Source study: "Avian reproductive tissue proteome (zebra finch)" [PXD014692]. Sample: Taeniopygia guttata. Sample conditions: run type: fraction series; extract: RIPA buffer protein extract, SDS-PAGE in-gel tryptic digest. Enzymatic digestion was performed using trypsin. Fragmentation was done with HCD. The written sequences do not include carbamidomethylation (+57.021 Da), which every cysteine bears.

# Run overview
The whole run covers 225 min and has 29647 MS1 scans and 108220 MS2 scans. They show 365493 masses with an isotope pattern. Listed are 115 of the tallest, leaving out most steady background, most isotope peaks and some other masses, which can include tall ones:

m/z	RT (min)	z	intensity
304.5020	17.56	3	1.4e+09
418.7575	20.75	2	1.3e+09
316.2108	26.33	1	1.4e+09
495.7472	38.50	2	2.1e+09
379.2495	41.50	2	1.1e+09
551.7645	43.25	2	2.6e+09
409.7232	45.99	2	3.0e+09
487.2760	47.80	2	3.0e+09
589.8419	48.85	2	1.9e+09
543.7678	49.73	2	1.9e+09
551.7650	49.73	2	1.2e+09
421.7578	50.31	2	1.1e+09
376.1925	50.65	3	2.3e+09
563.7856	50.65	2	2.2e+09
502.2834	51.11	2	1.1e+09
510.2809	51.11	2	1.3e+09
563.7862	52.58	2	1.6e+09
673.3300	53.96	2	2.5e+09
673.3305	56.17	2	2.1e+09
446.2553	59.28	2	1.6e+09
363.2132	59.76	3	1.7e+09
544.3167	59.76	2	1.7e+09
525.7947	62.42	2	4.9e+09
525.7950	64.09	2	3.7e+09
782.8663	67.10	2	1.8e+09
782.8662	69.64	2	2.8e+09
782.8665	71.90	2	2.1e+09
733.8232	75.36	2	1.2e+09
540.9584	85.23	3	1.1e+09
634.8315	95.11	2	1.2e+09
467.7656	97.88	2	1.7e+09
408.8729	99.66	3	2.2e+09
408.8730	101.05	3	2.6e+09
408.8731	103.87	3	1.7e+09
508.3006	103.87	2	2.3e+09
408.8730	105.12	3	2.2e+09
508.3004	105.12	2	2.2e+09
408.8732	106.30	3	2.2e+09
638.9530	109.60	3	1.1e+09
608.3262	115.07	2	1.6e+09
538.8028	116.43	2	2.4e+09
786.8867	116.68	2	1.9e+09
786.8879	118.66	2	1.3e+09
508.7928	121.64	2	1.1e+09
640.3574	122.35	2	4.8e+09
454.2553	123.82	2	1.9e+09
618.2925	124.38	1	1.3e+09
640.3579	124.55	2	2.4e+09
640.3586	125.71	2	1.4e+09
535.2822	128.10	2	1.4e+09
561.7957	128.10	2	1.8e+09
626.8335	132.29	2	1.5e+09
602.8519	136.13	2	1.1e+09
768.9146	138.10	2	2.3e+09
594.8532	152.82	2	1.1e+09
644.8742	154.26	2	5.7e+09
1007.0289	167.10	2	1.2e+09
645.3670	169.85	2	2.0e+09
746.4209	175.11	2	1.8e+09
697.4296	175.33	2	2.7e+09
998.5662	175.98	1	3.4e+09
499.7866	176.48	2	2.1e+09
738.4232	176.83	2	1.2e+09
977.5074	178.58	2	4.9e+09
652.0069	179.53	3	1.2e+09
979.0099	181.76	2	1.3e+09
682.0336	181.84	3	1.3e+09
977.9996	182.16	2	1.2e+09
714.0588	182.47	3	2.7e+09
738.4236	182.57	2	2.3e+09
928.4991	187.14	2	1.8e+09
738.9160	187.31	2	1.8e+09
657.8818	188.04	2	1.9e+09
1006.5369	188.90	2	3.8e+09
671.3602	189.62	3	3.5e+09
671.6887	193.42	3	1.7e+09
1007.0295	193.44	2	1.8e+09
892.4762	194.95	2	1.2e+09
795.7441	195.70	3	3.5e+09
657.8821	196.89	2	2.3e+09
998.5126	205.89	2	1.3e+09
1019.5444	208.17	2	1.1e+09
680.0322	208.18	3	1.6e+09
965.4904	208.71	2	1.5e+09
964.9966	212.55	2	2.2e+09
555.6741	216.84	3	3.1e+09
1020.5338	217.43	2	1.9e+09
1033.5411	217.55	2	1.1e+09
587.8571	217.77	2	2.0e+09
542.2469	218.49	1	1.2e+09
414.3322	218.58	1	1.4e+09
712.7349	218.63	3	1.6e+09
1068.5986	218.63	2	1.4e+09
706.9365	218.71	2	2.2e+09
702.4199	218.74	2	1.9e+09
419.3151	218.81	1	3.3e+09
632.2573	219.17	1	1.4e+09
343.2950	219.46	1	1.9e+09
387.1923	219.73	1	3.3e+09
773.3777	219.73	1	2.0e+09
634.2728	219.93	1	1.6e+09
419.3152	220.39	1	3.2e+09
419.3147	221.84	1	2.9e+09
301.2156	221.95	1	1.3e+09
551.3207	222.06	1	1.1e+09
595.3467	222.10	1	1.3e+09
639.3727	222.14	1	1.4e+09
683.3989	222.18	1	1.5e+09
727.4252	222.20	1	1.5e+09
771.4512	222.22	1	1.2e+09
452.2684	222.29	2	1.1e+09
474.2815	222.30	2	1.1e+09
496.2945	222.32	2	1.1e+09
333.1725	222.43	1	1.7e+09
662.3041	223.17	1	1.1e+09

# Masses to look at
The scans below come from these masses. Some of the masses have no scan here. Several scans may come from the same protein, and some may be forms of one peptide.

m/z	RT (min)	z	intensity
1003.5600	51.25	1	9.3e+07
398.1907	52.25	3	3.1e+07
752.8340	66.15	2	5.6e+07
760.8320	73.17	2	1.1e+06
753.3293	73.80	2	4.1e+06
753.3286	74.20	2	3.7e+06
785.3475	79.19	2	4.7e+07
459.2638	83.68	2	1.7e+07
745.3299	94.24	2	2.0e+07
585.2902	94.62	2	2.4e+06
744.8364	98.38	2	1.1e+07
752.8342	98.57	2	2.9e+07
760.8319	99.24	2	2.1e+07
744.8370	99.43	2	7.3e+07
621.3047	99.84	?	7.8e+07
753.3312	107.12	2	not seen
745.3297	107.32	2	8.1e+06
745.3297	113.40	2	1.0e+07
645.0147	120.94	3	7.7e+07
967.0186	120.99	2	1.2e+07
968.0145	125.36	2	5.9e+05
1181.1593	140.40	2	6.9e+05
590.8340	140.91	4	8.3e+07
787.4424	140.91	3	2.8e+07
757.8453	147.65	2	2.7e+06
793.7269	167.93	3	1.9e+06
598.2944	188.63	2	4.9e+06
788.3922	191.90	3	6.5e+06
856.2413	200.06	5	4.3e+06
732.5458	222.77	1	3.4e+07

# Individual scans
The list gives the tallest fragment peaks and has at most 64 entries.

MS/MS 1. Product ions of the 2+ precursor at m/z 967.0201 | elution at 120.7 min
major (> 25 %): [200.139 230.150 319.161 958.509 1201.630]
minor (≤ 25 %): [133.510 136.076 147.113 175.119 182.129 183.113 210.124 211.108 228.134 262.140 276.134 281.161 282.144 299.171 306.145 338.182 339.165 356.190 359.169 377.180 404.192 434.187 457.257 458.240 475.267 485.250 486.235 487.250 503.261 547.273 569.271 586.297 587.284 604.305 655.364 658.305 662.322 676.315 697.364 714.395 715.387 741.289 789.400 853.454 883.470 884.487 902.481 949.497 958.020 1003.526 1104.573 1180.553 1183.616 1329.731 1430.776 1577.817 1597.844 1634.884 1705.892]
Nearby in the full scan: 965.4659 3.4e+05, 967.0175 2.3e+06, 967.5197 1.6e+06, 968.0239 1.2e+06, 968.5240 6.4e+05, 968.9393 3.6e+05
First choice: QVAGFTKPTTIIELDGDK, 99%
Protein: Putative fatty acid-binding protein (B5FX90)
Assigned peaks: 147.113 = y1, 200.139 = a2, 210.124 = b2-H2O, 211.108 = b2-NH3, 228.134 = b2, 230.150 = internal-TK, 262.140 = y2, 276.134 = internal-AGF, 281.161 = b3-H2O, 282.144 = b3-NH3, 299.171 = b3, 306.145 = internal-GFT, 319.161 = y3, 338.182 = b4-H2O, 339.165 = b4-NH3, 356.190 = b4, 377.180 = internal-AGFT, 434.187 = y4, 475.267 = a5, 485.250 = b5-H2O, 486.235 = b5-NH3, 503.261 = b5, 547.273 = y5, 586.297 = b6-H2O, 587.284 = b6-NH3, 604.305 = b6, 655.364 = internal-PTTIIE, 658.305 = y6-H2O, 676.315 = y6, 714.395 = b7-H2O, 789.400 = y7, 853.454 = y16^2, 902.481 = y8, 958.020 = prec-H2O^2, 958.509 = prec-NH3^2, 1003.526 = y9, 1104.573 = y10, 1183.616 = y11-H2O, 1201.630 = y11, 1329.731 = y12, 1430.776 = y13, 1597.844 = b15-NH3, 1705.892 = y16

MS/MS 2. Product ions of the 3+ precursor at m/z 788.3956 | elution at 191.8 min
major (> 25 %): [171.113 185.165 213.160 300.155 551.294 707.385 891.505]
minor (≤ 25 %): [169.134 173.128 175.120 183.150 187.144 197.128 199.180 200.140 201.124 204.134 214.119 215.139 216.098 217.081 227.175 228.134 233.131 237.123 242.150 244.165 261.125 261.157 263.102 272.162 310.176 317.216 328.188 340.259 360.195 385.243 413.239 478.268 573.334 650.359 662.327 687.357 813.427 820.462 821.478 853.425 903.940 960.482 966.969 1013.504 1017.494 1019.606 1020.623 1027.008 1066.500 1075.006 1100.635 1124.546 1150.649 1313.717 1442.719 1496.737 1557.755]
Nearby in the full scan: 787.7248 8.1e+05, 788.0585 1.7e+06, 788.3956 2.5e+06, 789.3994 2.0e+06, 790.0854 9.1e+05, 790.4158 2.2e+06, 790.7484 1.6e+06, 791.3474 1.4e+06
First choice: LVDTNNFDEYMKALGVGFATR with an M+2 precursor, 99%
Protein: Putative fatty acid-binding protein (B5FX90)
Assigned peaks: 171.113 = internal-LG, 175.120 = y1, 185.165 = a2, 200.140 = internal-KA, 213.160 = b2, 214.119 = internal-GVG, 216.098 = internal-TN, 217.081 = internal-DT, 242.150 = internal-ALG, 263.102 = internal-FD, 310.176 = b3-H2O, 328.188 = b3, 551.294 = y5, 650.359 = y6, 707.385 = y7, 820.462 = y8, 891.505 = y9, 966.969 = y17^2, 1017.494 = y18^2, 1019.606 = y10, 1066.500 = y19-NH3^2, 1075.006 = y19^2, 1124.546 = y20^2, 1150.649 = y11, 1313.717 = y12

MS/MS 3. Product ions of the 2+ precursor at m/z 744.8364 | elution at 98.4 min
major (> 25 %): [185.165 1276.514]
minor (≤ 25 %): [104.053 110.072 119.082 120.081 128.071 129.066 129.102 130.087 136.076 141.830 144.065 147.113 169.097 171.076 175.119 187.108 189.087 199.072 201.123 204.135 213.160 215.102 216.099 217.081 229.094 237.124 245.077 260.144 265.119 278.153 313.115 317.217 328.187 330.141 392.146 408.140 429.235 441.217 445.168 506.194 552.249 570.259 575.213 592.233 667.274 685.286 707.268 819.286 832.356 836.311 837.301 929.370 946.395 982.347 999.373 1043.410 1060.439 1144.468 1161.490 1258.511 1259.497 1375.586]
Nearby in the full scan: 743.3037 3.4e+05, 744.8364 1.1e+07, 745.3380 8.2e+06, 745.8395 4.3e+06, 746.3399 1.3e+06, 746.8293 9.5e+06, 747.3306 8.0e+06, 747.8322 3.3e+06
First choice: LVDTNNFDEYMK, 99%
Protein: Putative fatty acid-binding protein (B5FX90)
Assigned peaks: 104.053 = imm(M), 120.081 = imm(F), 129.102 = y1-H2O, 130.087 = y1-NH3, 136.076 = imm(Y), 147.113 = y1, 185.165 = a2, 187.108 = internal-VD-CO, 189.087 = internal-DT-CO, 199.072 = internal-DT-H2O, 213.160 = b2, 215.102 = internal-VD, 216.099 = internal-TN, 217.081 = internal-DT, 229.094 = internal-NN, 245.077 = internal-DE, 260.144 = y2-H2O, 278.153 = y2, 328.187 = b3, 330.141 = internal-TNN, 392.146 = internal-FDE, 408.140 = internal-DEY, 429.235 = b4, 441.217 = y3, 445.168 = internal-DTNN, 552.249 = y4-H2O, 570.259 = y4, 667.274 = y5-H2O, 685.286 = y5, 832.356 = y6, 929.370 = y7-NH3, 946.395 = y7, 1043.410 = y8-NH3, 1060.439 = y8, 1144.468 = y9-NH3, 1161.490 = y9, 1258.511 = y10-H2O, 1259.497 = y10-NH3, 1276.514 = y10, 1375.586 = y11

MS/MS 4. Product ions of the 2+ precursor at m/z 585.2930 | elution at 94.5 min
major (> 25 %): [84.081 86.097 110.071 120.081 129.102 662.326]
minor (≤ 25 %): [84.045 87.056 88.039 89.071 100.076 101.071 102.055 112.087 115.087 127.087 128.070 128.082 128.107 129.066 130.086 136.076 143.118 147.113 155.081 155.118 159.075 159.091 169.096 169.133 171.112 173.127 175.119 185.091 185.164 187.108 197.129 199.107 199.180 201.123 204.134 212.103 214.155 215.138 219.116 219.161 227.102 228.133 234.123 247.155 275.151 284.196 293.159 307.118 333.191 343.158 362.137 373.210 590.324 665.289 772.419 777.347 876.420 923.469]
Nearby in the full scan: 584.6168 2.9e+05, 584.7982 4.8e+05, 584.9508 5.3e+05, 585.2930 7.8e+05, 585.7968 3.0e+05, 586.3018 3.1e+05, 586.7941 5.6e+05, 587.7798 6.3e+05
First choice: M[Oxidation]VDAFVGTWK, 90%
Protein: Putative fatty acid-binding protein (B5FX90)
Assigned peaks: 84.081 = imm(K-NH3), 88.039 = imm(D), 120.081 = imm(F), 129.102 = y1-H2O, 130.086 = y1-NH3, 147.113 = y1, 159.091 = imm(W), 219.116 = a2, 333.191 = y2, 362.137 = b3, 590.324 = y5, 923.469 = y8

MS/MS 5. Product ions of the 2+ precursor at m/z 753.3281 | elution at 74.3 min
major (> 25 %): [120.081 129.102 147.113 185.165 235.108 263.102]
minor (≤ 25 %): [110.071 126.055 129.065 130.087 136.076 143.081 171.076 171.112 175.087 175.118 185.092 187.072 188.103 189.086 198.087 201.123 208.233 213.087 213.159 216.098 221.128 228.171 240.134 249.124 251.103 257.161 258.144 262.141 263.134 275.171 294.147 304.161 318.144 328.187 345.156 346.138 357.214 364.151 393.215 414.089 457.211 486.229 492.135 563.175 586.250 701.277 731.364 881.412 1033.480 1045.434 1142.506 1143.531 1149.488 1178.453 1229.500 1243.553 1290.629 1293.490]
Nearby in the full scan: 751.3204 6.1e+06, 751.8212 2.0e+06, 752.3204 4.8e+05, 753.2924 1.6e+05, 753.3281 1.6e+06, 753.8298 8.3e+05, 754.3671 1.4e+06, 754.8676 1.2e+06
First choice: LVDTNN[Deamidated]FDEYM[Oxidation]K, 50%; else LVDTN[Deamidated]NFDEYM[Oxidation]K, 50%
The doubt is over which residue is modified.
Protein: Putative fatty acid-binding protein (B5FX90)
Assigned peaks under the best match: 120.081 = imm(F), 129.102 = y1-H2O, 130.087 = y1-NH3, 136.076 = imm(Y), 147.113 = y1, 185.165 = a2, 213.159 = b2, 294.147 = y2, 328.187 = b3, 393.215 = y3-CH4SO, 457.211 = y3, 586.250 = y4, 701.277 = y5, 1178.453 = y9, 1293.490 = y10

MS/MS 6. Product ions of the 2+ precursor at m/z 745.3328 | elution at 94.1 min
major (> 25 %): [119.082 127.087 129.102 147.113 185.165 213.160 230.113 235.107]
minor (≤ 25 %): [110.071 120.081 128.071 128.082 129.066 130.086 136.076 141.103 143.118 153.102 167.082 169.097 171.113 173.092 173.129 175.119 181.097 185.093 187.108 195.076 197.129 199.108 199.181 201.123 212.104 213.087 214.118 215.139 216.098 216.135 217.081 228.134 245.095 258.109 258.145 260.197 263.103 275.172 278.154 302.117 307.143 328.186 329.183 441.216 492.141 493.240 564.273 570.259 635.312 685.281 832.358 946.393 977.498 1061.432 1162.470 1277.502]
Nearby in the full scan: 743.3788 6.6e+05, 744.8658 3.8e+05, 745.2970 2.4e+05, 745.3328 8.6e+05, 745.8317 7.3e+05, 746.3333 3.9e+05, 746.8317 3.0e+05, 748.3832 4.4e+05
Compared with scan 3, the neutral mass is about 0.99 Da heavier. The peaks in common include scan 3's b3, y1, y2, y3, y4, y5, y6 and y7. Moved by the same mass: scan 3's y8 to 1061.432, y9 to 1162.470, y10 to 1277.502.
First choice: LVDTN[Deamidated]NFDEYMK, 90%; else LVDTNN[Deamidated]FDEYMK, 5%
The doubt is over which residue is modified.
Protein: Putative fatty acid-binding protein (B5FX90)
Assigned peaks under the best match: 120.081 = imm(F), 129.102 = y1-H2O, 130.086 = y1-NH3, 136.076 = imm(Y), 147.113 = y1, 185.165 = a2, 213.160 = b2, 278.154 = y2, 328.186 = b3, 441.216 = y3, 570.259 = y4, 685.281 = y5, 832.358 = y6, 946.393 = y7, 1061.432 = y8, 1162.470 = y9, 1277.502 = y10

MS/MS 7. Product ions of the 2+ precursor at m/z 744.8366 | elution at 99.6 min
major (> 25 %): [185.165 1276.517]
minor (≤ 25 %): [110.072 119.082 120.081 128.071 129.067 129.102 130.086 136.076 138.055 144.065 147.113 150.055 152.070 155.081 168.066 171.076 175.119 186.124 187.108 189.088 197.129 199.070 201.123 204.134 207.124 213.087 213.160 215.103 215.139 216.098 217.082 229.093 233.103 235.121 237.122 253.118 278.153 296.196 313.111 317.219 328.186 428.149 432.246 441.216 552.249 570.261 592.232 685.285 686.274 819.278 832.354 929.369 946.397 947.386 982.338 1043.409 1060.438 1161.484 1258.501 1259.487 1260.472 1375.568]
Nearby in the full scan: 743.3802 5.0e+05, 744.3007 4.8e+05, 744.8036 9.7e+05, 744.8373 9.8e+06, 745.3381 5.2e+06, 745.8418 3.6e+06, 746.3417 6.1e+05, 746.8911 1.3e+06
Same precursor as scan 3. The peaks in common include that scan's y4, y5, y6, y7, y8, y9, y10 and y11.
First choice: LVDTNNFDEYMK, 99%
Protein: Putative fatty acid-binding protein (B5FX90)
Assigned peaks: 120.081 = imm(F), 129.102 = y1-H2O, 130.086 = y1-NH3, 136.076 = imm(Y), 147.113 = y1, 185.165 = a2, 187.108 = internal-VD-CO, 189.088 = internal-DT-CO, 199.070 = internal-DT-H2O, 213.160 = b2, 215.103 = internal-VD, 216.098 = internal-TN, 217.082 = internal-DT, 229.093 = internal-NN, 278.153 = y2, 328.186 = b3, 441.216 = y3, 552.249 = y4-H2O, 570.261 = y4, 685.285 = y5, 832.354 = y6, 929.369 = y7-NH3, 946.397 = y7, 1043.409 = y8-NH3, 1060.438 = y8, 1161.484 = y9, 1258.501 = y10-H2O, 1259.487 = y10-NH3, 1276.517 = y10, 1375.568 = y11

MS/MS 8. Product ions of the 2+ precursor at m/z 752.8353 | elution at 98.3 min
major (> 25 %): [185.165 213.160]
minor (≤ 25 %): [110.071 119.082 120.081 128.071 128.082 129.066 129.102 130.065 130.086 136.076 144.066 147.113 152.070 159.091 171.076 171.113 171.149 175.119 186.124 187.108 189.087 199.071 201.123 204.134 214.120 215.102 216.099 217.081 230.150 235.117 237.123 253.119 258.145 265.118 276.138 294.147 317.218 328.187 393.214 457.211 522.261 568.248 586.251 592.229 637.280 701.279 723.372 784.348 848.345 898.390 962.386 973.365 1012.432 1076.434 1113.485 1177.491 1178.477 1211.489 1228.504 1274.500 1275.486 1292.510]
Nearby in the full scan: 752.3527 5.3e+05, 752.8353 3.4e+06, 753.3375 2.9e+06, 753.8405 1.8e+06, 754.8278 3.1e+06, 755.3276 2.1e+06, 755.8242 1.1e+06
Relative to scan 7, this peptide measures about 16.00 Da heavier. The peaks in common include scan 7's b2, b3 and y1. Moved by the same mass: scan 7's y2 to 294.147, y3 to 457.211, y4 to 586.251, y5 to 701.279, y6 to 848.345.
First choice: LVDTNNFDEYM[Oxidation]K, 99%
Protein: Putative fatty acid-binding protein (B5FX90)
Assigned peaks: 120.081 = imm(F), 129.102 = y1-H2O, 130.086 = y1-NH3, 136.076 = imm(Y), 147.113 = y1, 185.165 = a2, 187.108 = internal-VD-CO, 189.087 = internal-DT-CO, 199.071 = internal-DT-H2O, 213.160 = b2, 215.102 = internal-VD, 216.099 = internal-TN, 217.081 = internal-DT, 230.150 = y2-CH4SO, 276.138 = y2-H2O, 294.147 = y2, 328.187 = b3, 393.214 = y3-CH4SO, 457.211 = y3, 568.248 = y4-H2O, 586.251 = y4, 637.280 = y5-CH4SO, 701.279 = y5, 784.348 = y6-CH4SO, 848.345 = y6, 898.390 = y7-CH4SO, 962.386 = y7, 1012.432 = y8-CH4SO, 1076.434 = y8, 1113.485 = y9-CH4SO, 1177.491 = y9, 1228.504 = y10-CH4SO, 1274.500 = y10-H2O, 1275.486 = y10-NH3, 1292.510 = y10

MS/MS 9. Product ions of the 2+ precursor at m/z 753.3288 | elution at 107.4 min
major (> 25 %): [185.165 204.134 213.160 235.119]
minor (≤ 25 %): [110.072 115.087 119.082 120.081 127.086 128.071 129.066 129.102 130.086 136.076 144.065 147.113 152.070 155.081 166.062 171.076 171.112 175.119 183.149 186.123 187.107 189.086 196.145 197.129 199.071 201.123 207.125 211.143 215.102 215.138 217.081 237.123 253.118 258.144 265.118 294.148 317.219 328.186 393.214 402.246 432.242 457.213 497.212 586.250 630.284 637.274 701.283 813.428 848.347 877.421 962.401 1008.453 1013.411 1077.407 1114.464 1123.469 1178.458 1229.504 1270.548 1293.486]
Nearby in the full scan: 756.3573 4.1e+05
Compared with scan 8, this peptide measures about 0.99 Da heavier. The peaks in common include scan 8's b3, y1, y2, y3, y4, y5, y6 and y7. Moved by the same mass: scan 8's y8 to 1077.407, y9 to 1178.458, y10 to 1293.486.
First choice: LVDTN[Deamidated]NFDEYM[Oxidation]K, 90%; else LVDTNN[Deamidated]FDEYM[Oxidation]K, 5%
The doubt is over which residue is modified.
Protein: Putative fatty acid-binding protein (B5FX90)
Assigned peaks under the best match: 120.081 = imm(F), 129.102 = y1-H2O, 130.086 = y1-NH3, 136.076 = imm(Y), 147.113 = y1, 185.165 = a2, 187.107 = internal-VD-CO, 189.086 = internal-DT-CO, 199.071 = internal-DT-H2O, 213.160 = b2, 215.102 = internal-VD, 217.081 = internal-DT, 294.148 = y2, 328.186 = b3, 393.214 = y3-CH4SO, 457.213 = y3, 586.250 = y4, 701.283 = y5, 848.347 = y6, 962.401 = y7, 1077.407 = y8, 1114.464 = y9-CH4SO, 1178.458 = y9, 1293.486 = y10

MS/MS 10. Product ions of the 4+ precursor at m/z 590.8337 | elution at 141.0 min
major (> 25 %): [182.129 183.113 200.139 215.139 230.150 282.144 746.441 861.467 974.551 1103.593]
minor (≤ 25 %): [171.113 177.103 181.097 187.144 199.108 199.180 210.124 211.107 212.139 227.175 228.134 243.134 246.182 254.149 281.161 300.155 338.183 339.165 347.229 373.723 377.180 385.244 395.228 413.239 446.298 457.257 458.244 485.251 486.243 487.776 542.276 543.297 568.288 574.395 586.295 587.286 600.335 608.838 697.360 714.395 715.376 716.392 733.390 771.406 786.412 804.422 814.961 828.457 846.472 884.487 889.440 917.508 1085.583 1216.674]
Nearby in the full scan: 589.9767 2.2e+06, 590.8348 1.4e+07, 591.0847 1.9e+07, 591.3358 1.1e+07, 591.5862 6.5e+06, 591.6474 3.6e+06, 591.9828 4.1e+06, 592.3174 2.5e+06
Relative to scan 1, this peptide measures about 427.28 Da heavier. Recurring here: that scan's b2. Moved by the same mass: scan 1's y1 to 574.395 (y5 here), y3 to 746.441 (y7 here), y4 to 861.467 (y8 here), y5 to 974.551 (y9 here), y6 to 1103.593 (y10 here).
First choice: QVAGFTKPTTIIELDGDKVTVK, 99%
Protein: Putative fatty acid-binding protein (B5FX90)
Assigned peaks: 171.113 = internal-VA, 181.097 = internal-PT-H2O, 199.108 = internal-PT, 199.180 = internal-II-CO, 200.139 = a2, 210.124 = b2-H2O, 211.107 = b2-NH3, 212.139 = internal-TK-H2O, 215.139 = y4-NH3^2, 227.175 = internal-II, 228.134 = b2, 230.150 = internal-TK, 243.134 = internal-IE, 246.182 = y2, 281.161 = b3-H2O, 282.144 = b3-NH3, 300.155 = internal-PTT, 338.183 = b4-H2O, 339.165 = b4-NH3, 347.229 = y3, 373.723 = y7^2, 377.180 = internal-AGFT, 413.239 = internal-PTTI, 446.298 = y4, 485.251 = b5-H2O, 487.776 = y9^2, 543.297 = y10-H2O^2, 574.395 = y5, 586.295 = b6-H2O, 587.286 = b6-NH3, 600.335 = y11-NH3^2, 608.838 = y11^2, 714.395 = b7-H2O, 715.376 = b7-NH3, 746.441 = y7, 814.961 = y15^2, 861.467 = y8, 974.551 = y9, 1085.583 = y10-H2O, 1103.593 = y10, 1216.674 = y11

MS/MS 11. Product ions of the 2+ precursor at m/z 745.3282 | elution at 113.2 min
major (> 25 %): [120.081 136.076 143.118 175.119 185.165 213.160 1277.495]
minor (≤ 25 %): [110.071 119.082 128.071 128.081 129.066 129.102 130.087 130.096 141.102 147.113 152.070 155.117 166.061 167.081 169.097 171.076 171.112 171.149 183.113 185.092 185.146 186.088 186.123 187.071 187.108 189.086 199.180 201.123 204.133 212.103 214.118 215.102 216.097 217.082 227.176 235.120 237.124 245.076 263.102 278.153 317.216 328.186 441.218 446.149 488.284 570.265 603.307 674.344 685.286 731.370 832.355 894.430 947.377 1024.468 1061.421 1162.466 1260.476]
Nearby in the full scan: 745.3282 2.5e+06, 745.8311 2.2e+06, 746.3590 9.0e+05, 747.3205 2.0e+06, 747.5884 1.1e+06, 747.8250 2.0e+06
Same precursor as scan 6, but 19 min later. A modification may sit on another residue here, which would move the fragments between the two sites. The peaks in common include scan 6's y2, y3, y4, y5, y6, y8, y9 and y10.
First choice: LVDTNN[Deamidated]FDEYMK, 95%
Protein: Putative fatty acid-binding protein (B5FX90)
Assigned peaks: 120.081 = imm(F), 129.102 = y1-H2O, 130.087 = y1-NH3, 136.076 = imm(Y), 147.113 = y1, 185.165 = a2, 187.108 = internal-VD-CO, 189.086 = internal-DT-CO, 213.160 = b2, 215.102 = internal-VD, 216.097 = internal-TN, 217.082 = internal-DT, 245.076 = internal-DE, 263.102 = internal-N[Deamidated]F, 278.153 = y2, 328.186 = b3, 441.218 = y3, 446.149 = internal-DTNN[Deamidated], 570.265 = y4, 685.286 = y5, 832.355 = y6, 947.377 = y7, 1061.421 = y8, 1162.466 = y9, 1260.476 = y10-NH3, 1277.495 = y10

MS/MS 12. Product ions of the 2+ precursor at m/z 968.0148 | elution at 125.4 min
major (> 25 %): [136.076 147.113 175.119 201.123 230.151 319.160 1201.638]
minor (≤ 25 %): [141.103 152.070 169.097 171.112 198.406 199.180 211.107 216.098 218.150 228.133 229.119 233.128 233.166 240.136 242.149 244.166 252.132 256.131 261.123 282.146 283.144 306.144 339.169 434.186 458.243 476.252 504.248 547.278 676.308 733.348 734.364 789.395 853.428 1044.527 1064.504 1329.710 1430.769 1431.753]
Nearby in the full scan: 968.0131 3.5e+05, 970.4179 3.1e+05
First choice: Q[Deamidated]VAGFTKPTTIIELDGDK with an M+1 precursor, 65%; else QVAGFTKPTTIIELDGDK with an M+2 precursor, 25%
Deamidation and a 13C precursor both add about 1 Da.
Protein: Putative fatty acid-binding protein (B5FX90)
Assigned peaks under the best match: 147.113 = y1, 171.112 = internal-VA, 201.123 = a2, 211.107 = b2-H2O, 228.133 = internal-VAG, 229.119 = b2, 230.151 = internal-TK, 282.146 = b3-H2O, 306.144 = internal-GFT, 319.160 = y3, 339.169 = b4-H2O, 434.186 = y4, 476.252 = a5, 504.248 = b5, 547.278 = y5, 676.308 = y6, 789.395 = y7, 1201.638 = y11, 1329.710 = y12, 1430.769 = y13

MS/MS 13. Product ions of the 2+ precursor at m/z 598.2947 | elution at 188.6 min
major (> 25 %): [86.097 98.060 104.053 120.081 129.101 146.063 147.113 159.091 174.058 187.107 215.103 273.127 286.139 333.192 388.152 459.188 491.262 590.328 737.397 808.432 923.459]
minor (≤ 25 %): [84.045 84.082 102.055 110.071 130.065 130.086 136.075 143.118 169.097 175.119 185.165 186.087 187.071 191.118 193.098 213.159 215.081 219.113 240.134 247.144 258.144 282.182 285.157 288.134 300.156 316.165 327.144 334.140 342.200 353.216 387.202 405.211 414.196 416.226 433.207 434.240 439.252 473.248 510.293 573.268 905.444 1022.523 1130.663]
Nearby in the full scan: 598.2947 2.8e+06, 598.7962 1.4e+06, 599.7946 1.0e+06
Against scan 4, the neutral mass is about 26.00 Da heavier. Recurring here: that scan's y1, y2, y5 and y8. Shifted by that mass: that scan's b3 to 388.152.
First choice: [Acetyl]-MVDAFVGTWK, 99%
Protein: Putative fatty acid-binding protein (B5FX90)
Assigned peaks: 84.082 = imm(K-NH3), 104.053 = imm(M), 120.081 = imm(F), 129.101 = y1-H2O, 130.086 = y1-NH3, 146.063 = a1, 147.113 = y1, 159.091 = imm(W), 174.058 = b1, 187.071 = internal-DA, 187.107 = internal-VD-CO, 191.118 = internal-AF-CO, 215.103 = internal-VD, 219.113 = internal-AF, 240.134 = internal-VGT-H2O, 247.144 = internal-FV, 258.144 = internal-VGT, 273.127 = b2, 286.139 = internal-VDA, 288.134 = internal-TW, 316.165 = y2-NH3, 333.192 = y2, 334.140 = internal-DAF, 388.152 = b3, 405.211 = internal-FVGT, 416.226 = y3-H2O, 433.207 = internal-VDAF, 434.240 = y3, 459.188 = b4, 473.248 = y4-H2O, 491.262 = y4, 590.328 = y5, 737.397 = y6, 808.432 = y7, 905.444 = y8-H2O, 923.459 = y8, 1022.523 = y9

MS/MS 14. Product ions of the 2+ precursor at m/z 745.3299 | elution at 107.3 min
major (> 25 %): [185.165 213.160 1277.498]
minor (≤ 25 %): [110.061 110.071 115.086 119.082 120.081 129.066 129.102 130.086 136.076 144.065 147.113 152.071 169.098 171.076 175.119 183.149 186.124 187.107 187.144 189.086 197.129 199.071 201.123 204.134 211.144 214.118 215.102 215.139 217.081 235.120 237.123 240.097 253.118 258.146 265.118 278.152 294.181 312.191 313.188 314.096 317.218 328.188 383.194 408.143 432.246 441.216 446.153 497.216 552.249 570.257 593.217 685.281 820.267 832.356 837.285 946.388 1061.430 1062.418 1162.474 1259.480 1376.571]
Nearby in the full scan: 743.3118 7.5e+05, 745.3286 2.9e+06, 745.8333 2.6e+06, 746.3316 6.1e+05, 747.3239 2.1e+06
Same precursor as scan 11, but 6 min earlier. A modification may sit on another residue here, which would move the fragments between the two sites. The peaks in common include scan 11's y2, y3, y4, y5, y6, y8, y9 and y10.
First choice: LVDTN[Deamidated]NFDEYMK, 95%; else LVDTNN[Deamidated]FDEYMK, 5%
The doubt is over which residue is modified.
Protein: Putative fatty acid-binding protein (B5FX90)
Assigned peaks under the best match: 120.081 = imm(F), 129.102 = y1-H2O, 130.086 = y1-NH3, 136.076 = imm(Y), 147.113 = y1, 185.165 = a2, 187.107 = internal-VD-CO, 189.086 = internal-DT-CO, 199.071 = internal-DT-H2O, 213.160 = b2, 215.102 = internal-VD, 217.081 = internal-DT, 278.152 = y2, 328.188 = b3, 408.143 = internal-DEY, 441.216 = y3, 446.153 = internal-DTN[Deamidated]N, 552.249 = y4-H2O, 570.257 = y4, 685.281 = y5, 832.356 = y6, 946.388 = y7, 1061.430 = y8, 1162.474 = y9, 1259.480 = y10-H2O, 1277.498 = y10, 1376.571 = y11

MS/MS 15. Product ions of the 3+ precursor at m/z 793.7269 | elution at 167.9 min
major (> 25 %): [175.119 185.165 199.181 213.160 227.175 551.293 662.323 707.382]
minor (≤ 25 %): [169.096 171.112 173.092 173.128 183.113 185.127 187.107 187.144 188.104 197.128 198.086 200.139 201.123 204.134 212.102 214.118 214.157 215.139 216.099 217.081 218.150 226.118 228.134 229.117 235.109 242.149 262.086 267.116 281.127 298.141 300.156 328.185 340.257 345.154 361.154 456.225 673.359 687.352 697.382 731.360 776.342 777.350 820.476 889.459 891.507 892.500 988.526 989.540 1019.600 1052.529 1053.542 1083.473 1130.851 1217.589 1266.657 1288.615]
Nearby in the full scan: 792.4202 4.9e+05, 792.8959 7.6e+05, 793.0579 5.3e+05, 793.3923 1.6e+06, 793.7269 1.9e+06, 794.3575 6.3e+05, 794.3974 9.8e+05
First choice: LVDTNNFDEYM[Oxidation]KALGVGFATR with an M+2 precursor, 85%; else other, 15%
Protein: Putative fatty acid-binding protein (B5FX90)
Assigned peaks: 175.119 = y1, 185.165 = a2, 213.160 = b2, 214.118 = internal-GVG, 242.149 = internal-ALG, 328.185 = b3, 551.293 = y5, 707.382 = y7, 820.476 = y8, 891.507 = y9, 1019.600 = y10

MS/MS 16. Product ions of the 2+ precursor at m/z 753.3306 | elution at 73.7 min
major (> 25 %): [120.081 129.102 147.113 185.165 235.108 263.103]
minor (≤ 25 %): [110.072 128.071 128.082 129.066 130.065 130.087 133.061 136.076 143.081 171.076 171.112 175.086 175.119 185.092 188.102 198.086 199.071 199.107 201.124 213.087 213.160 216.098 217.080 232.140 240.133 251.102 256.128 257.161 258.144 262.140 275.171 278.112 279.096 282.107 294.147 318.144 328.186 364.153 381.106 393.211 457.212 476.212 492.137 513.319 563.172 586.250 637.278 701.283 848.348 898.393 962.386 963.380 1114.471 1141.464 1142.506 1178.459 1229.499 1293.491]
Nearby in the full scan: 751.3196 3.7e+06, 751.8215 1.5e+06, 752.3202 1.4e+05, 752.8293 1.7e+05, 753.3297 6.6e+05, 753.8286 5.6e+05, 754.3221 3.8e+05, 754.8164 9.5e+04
The same precursor as scan 9, but 34 min earlier. Recurring here: that scan's y2, y3, y4, y5, y6, y7, y9 and y10.
First choice: LVDTN[Deamidated]NFDEYM[Oxidation]K, 55%; else LVDTNN[Deamidated]FDEYM[Oxidation]K, 45%
The doubt is over which residue is modified.
Protein: Putative fatty acid-binding protein (B5FX90)
Assigned peaks under the best match: 120.081 = imm(F), 129.102 = y1-H2O, 130.087 = y1-NH3, 136.076 = imm(Y), 147.113 = y1, 185.165 = a2, 213.160 = b2, 294.147 = y2, 328.186 = b3, 393.211 = y3-CH4SO, 457.212 = y3, 586.250 = y4, 637.278 = y5-CH4SO, 701.283 = y5, 848.348 = y6, 898.393 = y7-CH4SO, 962.386 = y7, 1114.471 = y9-CH4SO, 1178.459 = y9, 1229.499 = y10-CH4SO, 1293.491 = y10

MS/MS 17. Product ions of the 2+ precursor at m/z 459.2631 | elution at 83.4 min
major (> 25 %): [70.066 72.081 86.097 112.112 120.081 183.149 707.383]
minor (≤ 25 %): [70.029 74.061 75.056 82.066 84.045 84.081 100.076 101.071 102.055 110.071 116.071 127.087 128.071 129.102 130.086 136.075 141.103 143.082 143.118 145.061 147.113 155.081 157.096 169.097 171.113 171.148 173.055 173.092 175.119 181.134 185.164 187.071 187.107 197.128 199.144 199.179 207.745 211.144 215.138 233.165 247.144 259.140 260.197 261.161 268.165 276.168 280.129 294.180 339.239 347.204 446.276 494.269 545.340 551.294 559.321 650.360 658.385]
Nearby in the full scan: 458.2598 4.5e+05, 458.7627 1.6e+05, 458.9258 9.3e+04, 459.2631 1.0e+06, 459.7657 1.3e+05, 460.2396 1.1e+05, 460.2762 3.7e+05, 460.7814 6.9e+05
First choice: [Delta:H(2)C(2)]-ALGVGFATR, 80%; else other, 20%
Protein: Putative fatty acid-binding protein (B5FX90), if the peptide is right
Assigned peaks: 70.066 = a1, 72.081 = imm(V), 74.061 = imm(T), 86.097 = imm(L/I), 120.081 = imm(F), 129.102 = internal-GV-CO, 143.118 = internal-LG-CO, 155.081 = internal-AT-H2O, 157.096 = internal-GV, 171.113 = internal-LG, 173.092 = internal-AT, 175.119 = y1, 183.149 = a2, 211.144 = b2, 259.140 = y2-NH3, 268.165 = b3, 276.168 = y2, 347.204 = y3, 494.269 = y4, 551.294 = y5, 650.360 = y6, 707.383 = y7

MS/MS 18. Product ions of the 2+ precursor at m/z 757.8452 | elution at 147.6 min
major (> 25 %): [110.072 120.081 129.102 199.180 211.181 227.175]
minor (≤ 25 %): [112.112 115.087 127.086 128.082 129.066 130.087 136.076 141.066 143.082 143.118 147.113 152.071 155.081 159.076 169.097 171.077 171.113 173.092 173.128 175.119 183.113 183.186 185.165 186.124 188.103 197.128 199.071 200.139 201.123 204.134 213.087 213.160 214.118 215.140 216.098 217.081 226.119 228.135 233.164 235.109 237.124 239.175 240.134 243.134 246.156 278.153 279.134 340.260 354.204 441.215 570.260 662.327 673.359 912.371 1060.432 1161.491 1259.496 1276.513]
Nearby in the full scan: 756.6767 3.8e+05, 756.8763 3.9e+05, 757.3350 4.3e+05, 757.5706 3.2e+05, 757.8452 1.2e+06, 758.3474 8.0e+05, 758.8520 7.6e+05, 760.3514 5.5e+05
Relative to scan 7, the neutral mass is about 26.02 Da heavier. Shared peaks include that scan's y1, y2, y3, y4, y8, y9 and y10. Shifted by that mass: scan 7's b2 to 239.175, b3 to 354.204.
First choice: [Delta:H(2)C(2)]-LVDTNNFDEYMK, 85%; else other, 15%
Protein: Putative fatty acid-binding protein (B5FX90)
Assigned peaks: 112.112 = a1, 120.081 = imm(F), 129.102 = y1-H2O, 130.087 = y1-NH3, 136.076 = imm(Y), 147.113 = y1, 188.103 = internal-TN-CO, 199.071 = internal-DT-H2O, 211.181 = a2, 216.098 = internal-TN, 217.081 = internal-DT, 239.175 = b2, 278.153 = y2, 354.204 = b3, 441.215 = y3, 570.260 = y4, 1060.432 = y8, 1161.491 = y9, 1259.496 = y10-NH3, 1276.513 = y10

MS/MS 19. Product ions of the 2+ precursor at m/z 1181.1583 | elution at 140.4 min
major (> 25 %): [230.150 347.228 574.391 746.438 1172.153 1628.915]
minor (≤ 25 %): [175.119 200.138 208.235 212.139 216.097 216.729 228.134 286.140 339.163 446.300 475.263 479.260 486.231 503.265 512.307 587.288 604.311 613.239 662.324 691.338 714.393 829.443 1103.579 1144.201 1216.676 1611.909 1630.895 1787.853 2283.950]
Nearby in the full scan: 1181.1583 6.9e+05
First choice: QVAGFTKPTTIIELDGDKVTVK with an M+1 precursor, 99%
Protein: Putative fatty acid-binding protein (B5FX90)
Assigned peaks: 200.138 = a2, 212.139 = internal-TK-H2O, 228.134 = b2, 230.150 = internal-TK, 286.140 = internal-LDG, 339.163 = b4-NH3, 347.228 = y3, 446.300 = y4, 475.263 = a5, 486.231 = b5-NH3, 503.265 = b5, 574.391 = y5, 587.288 = b6-NH3, 604.311 = b6, 714.393 = b7-H2O, 746.438 = y7, 829.443 = b8, 1103.579 = y10, 1172.153 = prec-NH3^2, 1216.676 = y11, 1611.909 = y15-NH3, 1628.915 = y15

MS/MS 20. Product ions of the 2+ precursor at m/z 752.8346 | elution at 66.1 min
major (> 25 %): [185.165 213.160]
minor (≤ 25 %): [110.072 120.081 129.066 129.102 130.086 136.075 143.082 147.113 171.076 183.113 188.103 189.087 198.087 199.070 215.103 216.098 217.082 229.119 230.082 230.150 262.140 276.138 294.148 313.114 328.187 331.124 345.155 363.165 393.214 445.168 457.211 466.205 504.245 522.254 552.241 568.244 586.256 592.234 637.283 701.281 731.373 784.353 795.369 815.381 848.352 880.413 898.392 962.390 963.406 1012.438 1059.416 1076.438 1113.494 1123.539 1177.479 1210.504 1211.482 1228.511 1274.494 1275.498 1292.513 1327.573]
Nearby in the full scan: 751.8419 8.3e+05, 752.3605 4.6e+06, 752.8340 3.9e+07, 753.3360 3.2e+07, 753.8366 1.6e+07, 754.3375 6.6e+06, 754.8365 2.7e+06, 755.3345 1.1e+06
Same precursor as scan 8, but 32 min earlier. Shared peaks include scan 8's y3, y4, y5, y6, y7, y8, y9 and y10.
First choice: LVDTNNFDEYM[Oxidation]K, 99%
Protein: Putative fatty acid-binding protein (B5FX90)
Assigned peaks: 120.081 = imm(F), 129.102 = y1-H2O, 130.086 = y1-NH3, 136.075 = imm(Y), 147.113 = y1, 185.165 = a2, 188.103 = internal-TN-CO, 189.087 = internal-DT-CO, 198.087 = internal-TN-H2O, 199.070 = internal-DT-H2O, 213.160 = b2, 215.103 = internal-VD, 216.098 = internal-TN, 217.082 = internal-DT, 230.150 = y2-CH4SO, 276.138 = y2-H2O, 294.148 = y2, 313.114 = internal-DTN-H2O, 328.187 = b3, 331.124 = internal-DTN, 393.214 = y3-CH4SO, 445.168 = internal-DTNN, 457.211 = y3, 522.254 = y4-CH4SO, 568.244 = y4-H2O, 586.256 = y4, 637.283 = y5-CH4SO, 701.281 = y5, 784.353 = y6-CH4SO, 848.352 = y6, 898.392 = y7-CH4SO, 962.390 = y7, 1012.438 = y8-CH4SO, 1059.416 = y8-NH3, 1076.438 = y8, 1177.479 = y9, 1228.511 = y10-CH4SO, 1274.494 = y10-H2O, 1275.498 = y10-NH3, 1292.513 = y10, 1327.573 = y11-CH4SO

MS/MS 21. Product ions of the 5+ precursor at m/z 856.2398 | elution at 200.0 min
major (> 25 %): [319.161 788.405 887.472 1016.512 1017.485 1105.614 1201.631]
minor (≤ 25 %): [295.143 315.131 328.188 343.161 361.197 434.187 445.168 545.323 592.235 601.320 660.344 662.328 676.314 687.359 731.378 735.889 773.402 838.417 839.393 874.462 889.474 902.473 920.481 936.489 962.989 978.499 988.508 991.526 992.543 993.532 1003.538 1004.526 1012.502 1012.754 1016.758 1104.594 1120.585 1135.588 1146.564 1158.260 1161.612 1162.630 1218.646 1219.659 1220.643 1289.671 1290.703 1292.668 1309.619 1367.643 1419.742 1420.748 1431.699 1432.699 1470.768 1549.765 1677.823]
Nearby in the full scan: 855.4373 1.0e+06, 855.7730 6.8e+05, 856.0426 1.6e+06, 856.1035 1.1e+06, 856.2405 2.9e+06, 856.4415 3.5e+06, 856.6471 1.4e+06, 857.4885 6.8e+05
First choice: LVDTNNFDEYMKALGVGFATRQVAGFTKPTTIIELDGDK with an M+2 precursor, 45%; else LVDTN[Deamidated]NFDEYMKALGVGFATRQVAGFTKPTTIIELDGDK with an M+1 precursor, 5%; else LVDTNN[Deamidated]FDEYMKALGVGFATRQVAGFTKPTTIIELDGDK with an M+1 precursor, 5%; else other, 45%
Deamidation and a 13C precursor both add about 1 Da.
Protein: Putative fatty acid-binding protein (B5FX90), if the peptide is right
Assigned peaks under the best match: 319.161 = y3, 328.188 = b3, 434.187 = y4, 445.168 = internal-DTNN, 601.320 = y11^2, 676.314 = y6, 874.462 = y25^3, 902.473 = y8, 1003.538 = y9, 1104.594 = y10, 1201.631 = y11

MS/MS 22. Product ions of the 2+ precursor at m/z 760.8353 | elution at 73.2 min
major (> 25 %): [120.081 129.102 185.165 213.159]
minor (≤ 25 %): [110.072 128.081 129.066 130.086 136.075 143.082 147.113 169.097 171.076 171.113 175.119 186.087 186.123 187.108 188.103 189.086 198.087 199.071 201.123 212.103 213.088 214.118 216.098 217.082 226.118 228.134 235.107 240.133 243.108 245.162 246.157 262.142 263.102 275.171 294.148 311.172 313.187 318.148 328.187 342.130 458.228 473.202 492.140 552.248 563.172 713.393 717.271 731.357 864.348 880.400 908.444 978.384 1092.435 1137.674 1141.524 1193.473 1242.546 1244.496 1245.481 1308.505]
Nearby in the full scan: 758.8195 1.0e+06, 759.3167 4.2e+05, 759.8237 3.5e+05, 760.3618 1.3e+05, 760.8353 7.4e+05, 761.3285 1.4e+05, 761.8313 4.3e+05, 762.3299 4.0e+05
Compared with scan 7, the neutral mass is about 32.00 Da heavier. Shared peaks include scan 7's b2, b3 and y1. Shifted by that mass: that scan's y3 to 473.202, y5 to 717.271, y6 to 864.348, y7 to 978.384, y8 to 1092.435.
First choice: LVDTNNFDEYM[Dioxidation]K, 85%; else other, 15%
Protein: Putative fatty acid-binding protein (B5FX90)
Assigned peaks: 120.081 = imm(F), 129.102 = y1-H2O, 130.086 = y1-NH3, 136.075 = imm(Y), 147.113 = y1, 185.165 = a2, 213.159 = b2, 328.187 = b3, 473.202 = y3, 717.271 = y5, 864.348 = y6, 978.384 = y7, 1092.435 = y8, 1193.473 = y9, 1308.505 = y10

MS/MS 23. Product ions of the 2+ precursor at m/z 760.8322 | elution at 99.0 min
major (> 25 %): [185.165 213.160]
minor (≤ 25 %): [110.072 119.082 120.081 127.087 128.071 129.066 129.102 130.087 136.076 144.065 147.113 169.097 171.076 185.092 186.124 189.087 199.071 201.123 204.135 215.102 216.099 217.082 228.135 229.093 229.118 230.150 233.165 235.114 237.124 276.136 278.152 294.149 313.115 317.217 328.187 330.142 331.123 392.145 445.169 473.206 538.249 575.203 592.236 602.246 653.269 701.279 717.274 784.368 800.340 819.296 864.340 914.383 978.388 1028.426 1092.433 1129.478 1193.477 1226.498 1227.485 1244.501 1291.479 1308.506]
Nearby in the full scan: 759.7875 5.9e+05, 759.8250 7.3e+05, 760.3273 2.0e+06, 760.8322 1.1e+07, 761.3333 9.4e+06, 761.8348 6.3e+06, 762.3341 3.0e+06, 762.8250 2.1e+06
The same precursor as scan 22, but 26 min later. Shared peaks include scan 22's y1, y3, y5, y6, y7, y8, y9 and y10.
First choice: LVDTNNFDEYM[Dioxidation]K, 60%; else other, 40%
Protein: Putative fatty acid-binding protein (B5FX90), if the peptide is right
Assigned peaks: 120.081 = imm(F), 129.102 = y1-H2O, 130.087 = y1-NH3, 136.076 = imm(Y), 147.113 = y1, 185.165 = a2, 189.087 = internal-DT-CO, 199.071 = internal-DT-H2O, 213.160 = b2, 215.102 = internal-VD, 216.099 = internal-TN, 217.082 = internal-DT, 229.093 = internal-NN, 313.115 = internal-DTN-H2O, 328.187 = b3, 330.142 = internal-TNN, 331.123 = internal-DTN, 392.145 = internal-FDE, 445.169 = internal-DTNN, 473.206 = y3, 602.246 = y4, 717.274 = y5, 864.340 = y6, 978.388 = y7, 1092.433 = y8, 1193.477 = y9, 1291.479 = y10-NH3, 1308.506 = y10

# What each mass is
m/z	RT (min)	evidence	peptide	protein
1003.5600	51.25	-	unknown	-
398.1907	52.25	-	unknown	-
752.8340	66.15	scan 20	LVDTNNFDEYM[Oxidation]K	Putative fatty acid-binding protein (B5FX90)
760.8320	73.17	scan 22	LVDTNNFDEYM[Dioxidation]K	Putative fatty acid-binding protein (B5FX90)
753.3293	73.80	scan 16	LVDTN[Deamidated]NFDEYM[Oxidation]K (site uncertain)	Putative fatty acid-binding protein (B5FX90)
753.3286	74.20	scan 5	LVDTNN[Deamidated]FDEYM[Oxidation]K (site uncertain)	Putative fatty acid-binding protein (B5FX90)
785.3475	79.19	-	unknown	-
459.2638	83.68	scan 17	[Delta:H(2)C(2)]-ALGVGFATR (uncertain)	Putative fatty acid-binding protein (B5FX90), if the peptide is right
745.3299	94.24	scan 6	LVDTN[Deamidated]NFDEYMK (site uncertain)	Putative fatty acid-binding protein (B5FX90)
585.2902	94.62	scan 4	M[Oxidation]VDAFVGTWK	Putative fatty acid-binding protein (B5FX90)
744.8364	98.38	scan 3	LVDTNNFDEYMK	Putative fatty acid-binding protein (B5FX90)
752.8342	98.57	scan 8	LVDTNNFDEYM[Oxidation]K	Putative fatty acid-binding protein (B5FX90)
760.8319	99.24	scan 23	LVDTNNFDEYM[Dioxidation]K (uncertain)	Putative fatty acid-binding protein (B5FX90), if the peptide is right
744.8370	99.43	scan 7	LVDTNNFDEYMK	Putative fatty acid-binding protein (B5FX90)
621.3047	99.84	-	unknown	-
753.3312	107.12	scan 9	LVDTN[Deamidated]NFDEYM[Oxidation]K (site uncertain)	Putative fatty acid-binding protein (B5FX90)
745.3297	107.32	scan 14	LVDTN[Deamidated]NFDEYMK (site uncertain)	Putative fatty acid-binding protein (B5FX90)
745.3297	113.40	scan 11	LVDTNN[Deamidated]FDEYMK	Putative fatty acid-binding protein (B5FX90)
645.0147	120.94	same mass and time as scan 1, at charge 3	QVAGFTKPTTIIELDGDK	Putative fatty acid-binding protein (B5FX90)
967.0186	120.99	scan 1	QVAGFTKPTTIIELDGDK	Putative fatty acid-binding protein (B5FX90)
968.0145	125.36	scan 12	Q[Deamidated]VAGFTKPTTIIELDGDK with an M+1 precursor (uncertain)	Putative fatty acid-binding protein (B5FX90)
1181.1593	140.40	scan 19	QVAGFTKPTTIIELDGDKVTVK with an M+1 precursor	Putative fatty acid-binding protein (B5FX90)
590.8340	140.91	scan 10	QVAGFTKPTTIIELDGDKVTVK	Putative fatty acid-binding protein (B5FX90)
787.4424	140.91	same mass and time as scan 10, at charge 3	QVAGFTKPTTIIELDGDKVTVK	Putative fatty acid-binding protein (B5FX90)
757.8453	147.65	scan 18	[Delta:H(2)C(2)]-LVDTNNFDEYMK	Putative fatty acid-binding protein (B5FX90)
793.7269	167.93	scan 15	LVDTNNFDEYM[Oxidation]KALGVGFATR with an M+2 precursor	Putative fatty acid-binding protein (B5FX90)
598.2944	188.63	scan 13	[Acetyl]-MVDAFVGTWK	Putative fatty acid-binding protein (B5FX90)
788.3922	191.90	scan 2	LVDTNNFDEYMKALGVGFATR with an M+2 precursor	Putative fatty acid-binding protein (B5FX90)
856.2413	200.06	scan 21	LVDTNNFDEYMKALGVGFATRQVAGFTKPTTIIELDGDK with an M+2 precursor (only a guess)	Putative fatty acid-binding protein (B5FX90), if the peptide is right
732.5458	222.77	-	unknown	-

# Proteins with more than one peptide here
- Scans 1, 2, 3, 4, 5, 6, 7, 8, 9, 10, 11, 12, 13, 14, 15, 16, 18, 19, 20 and 22: 5 peptides of Putative fatty acid-binding protein (B5FX90). These scans cover residues 1-53 of its 133 residues. Scans 17, 21 and 23 may belong here too.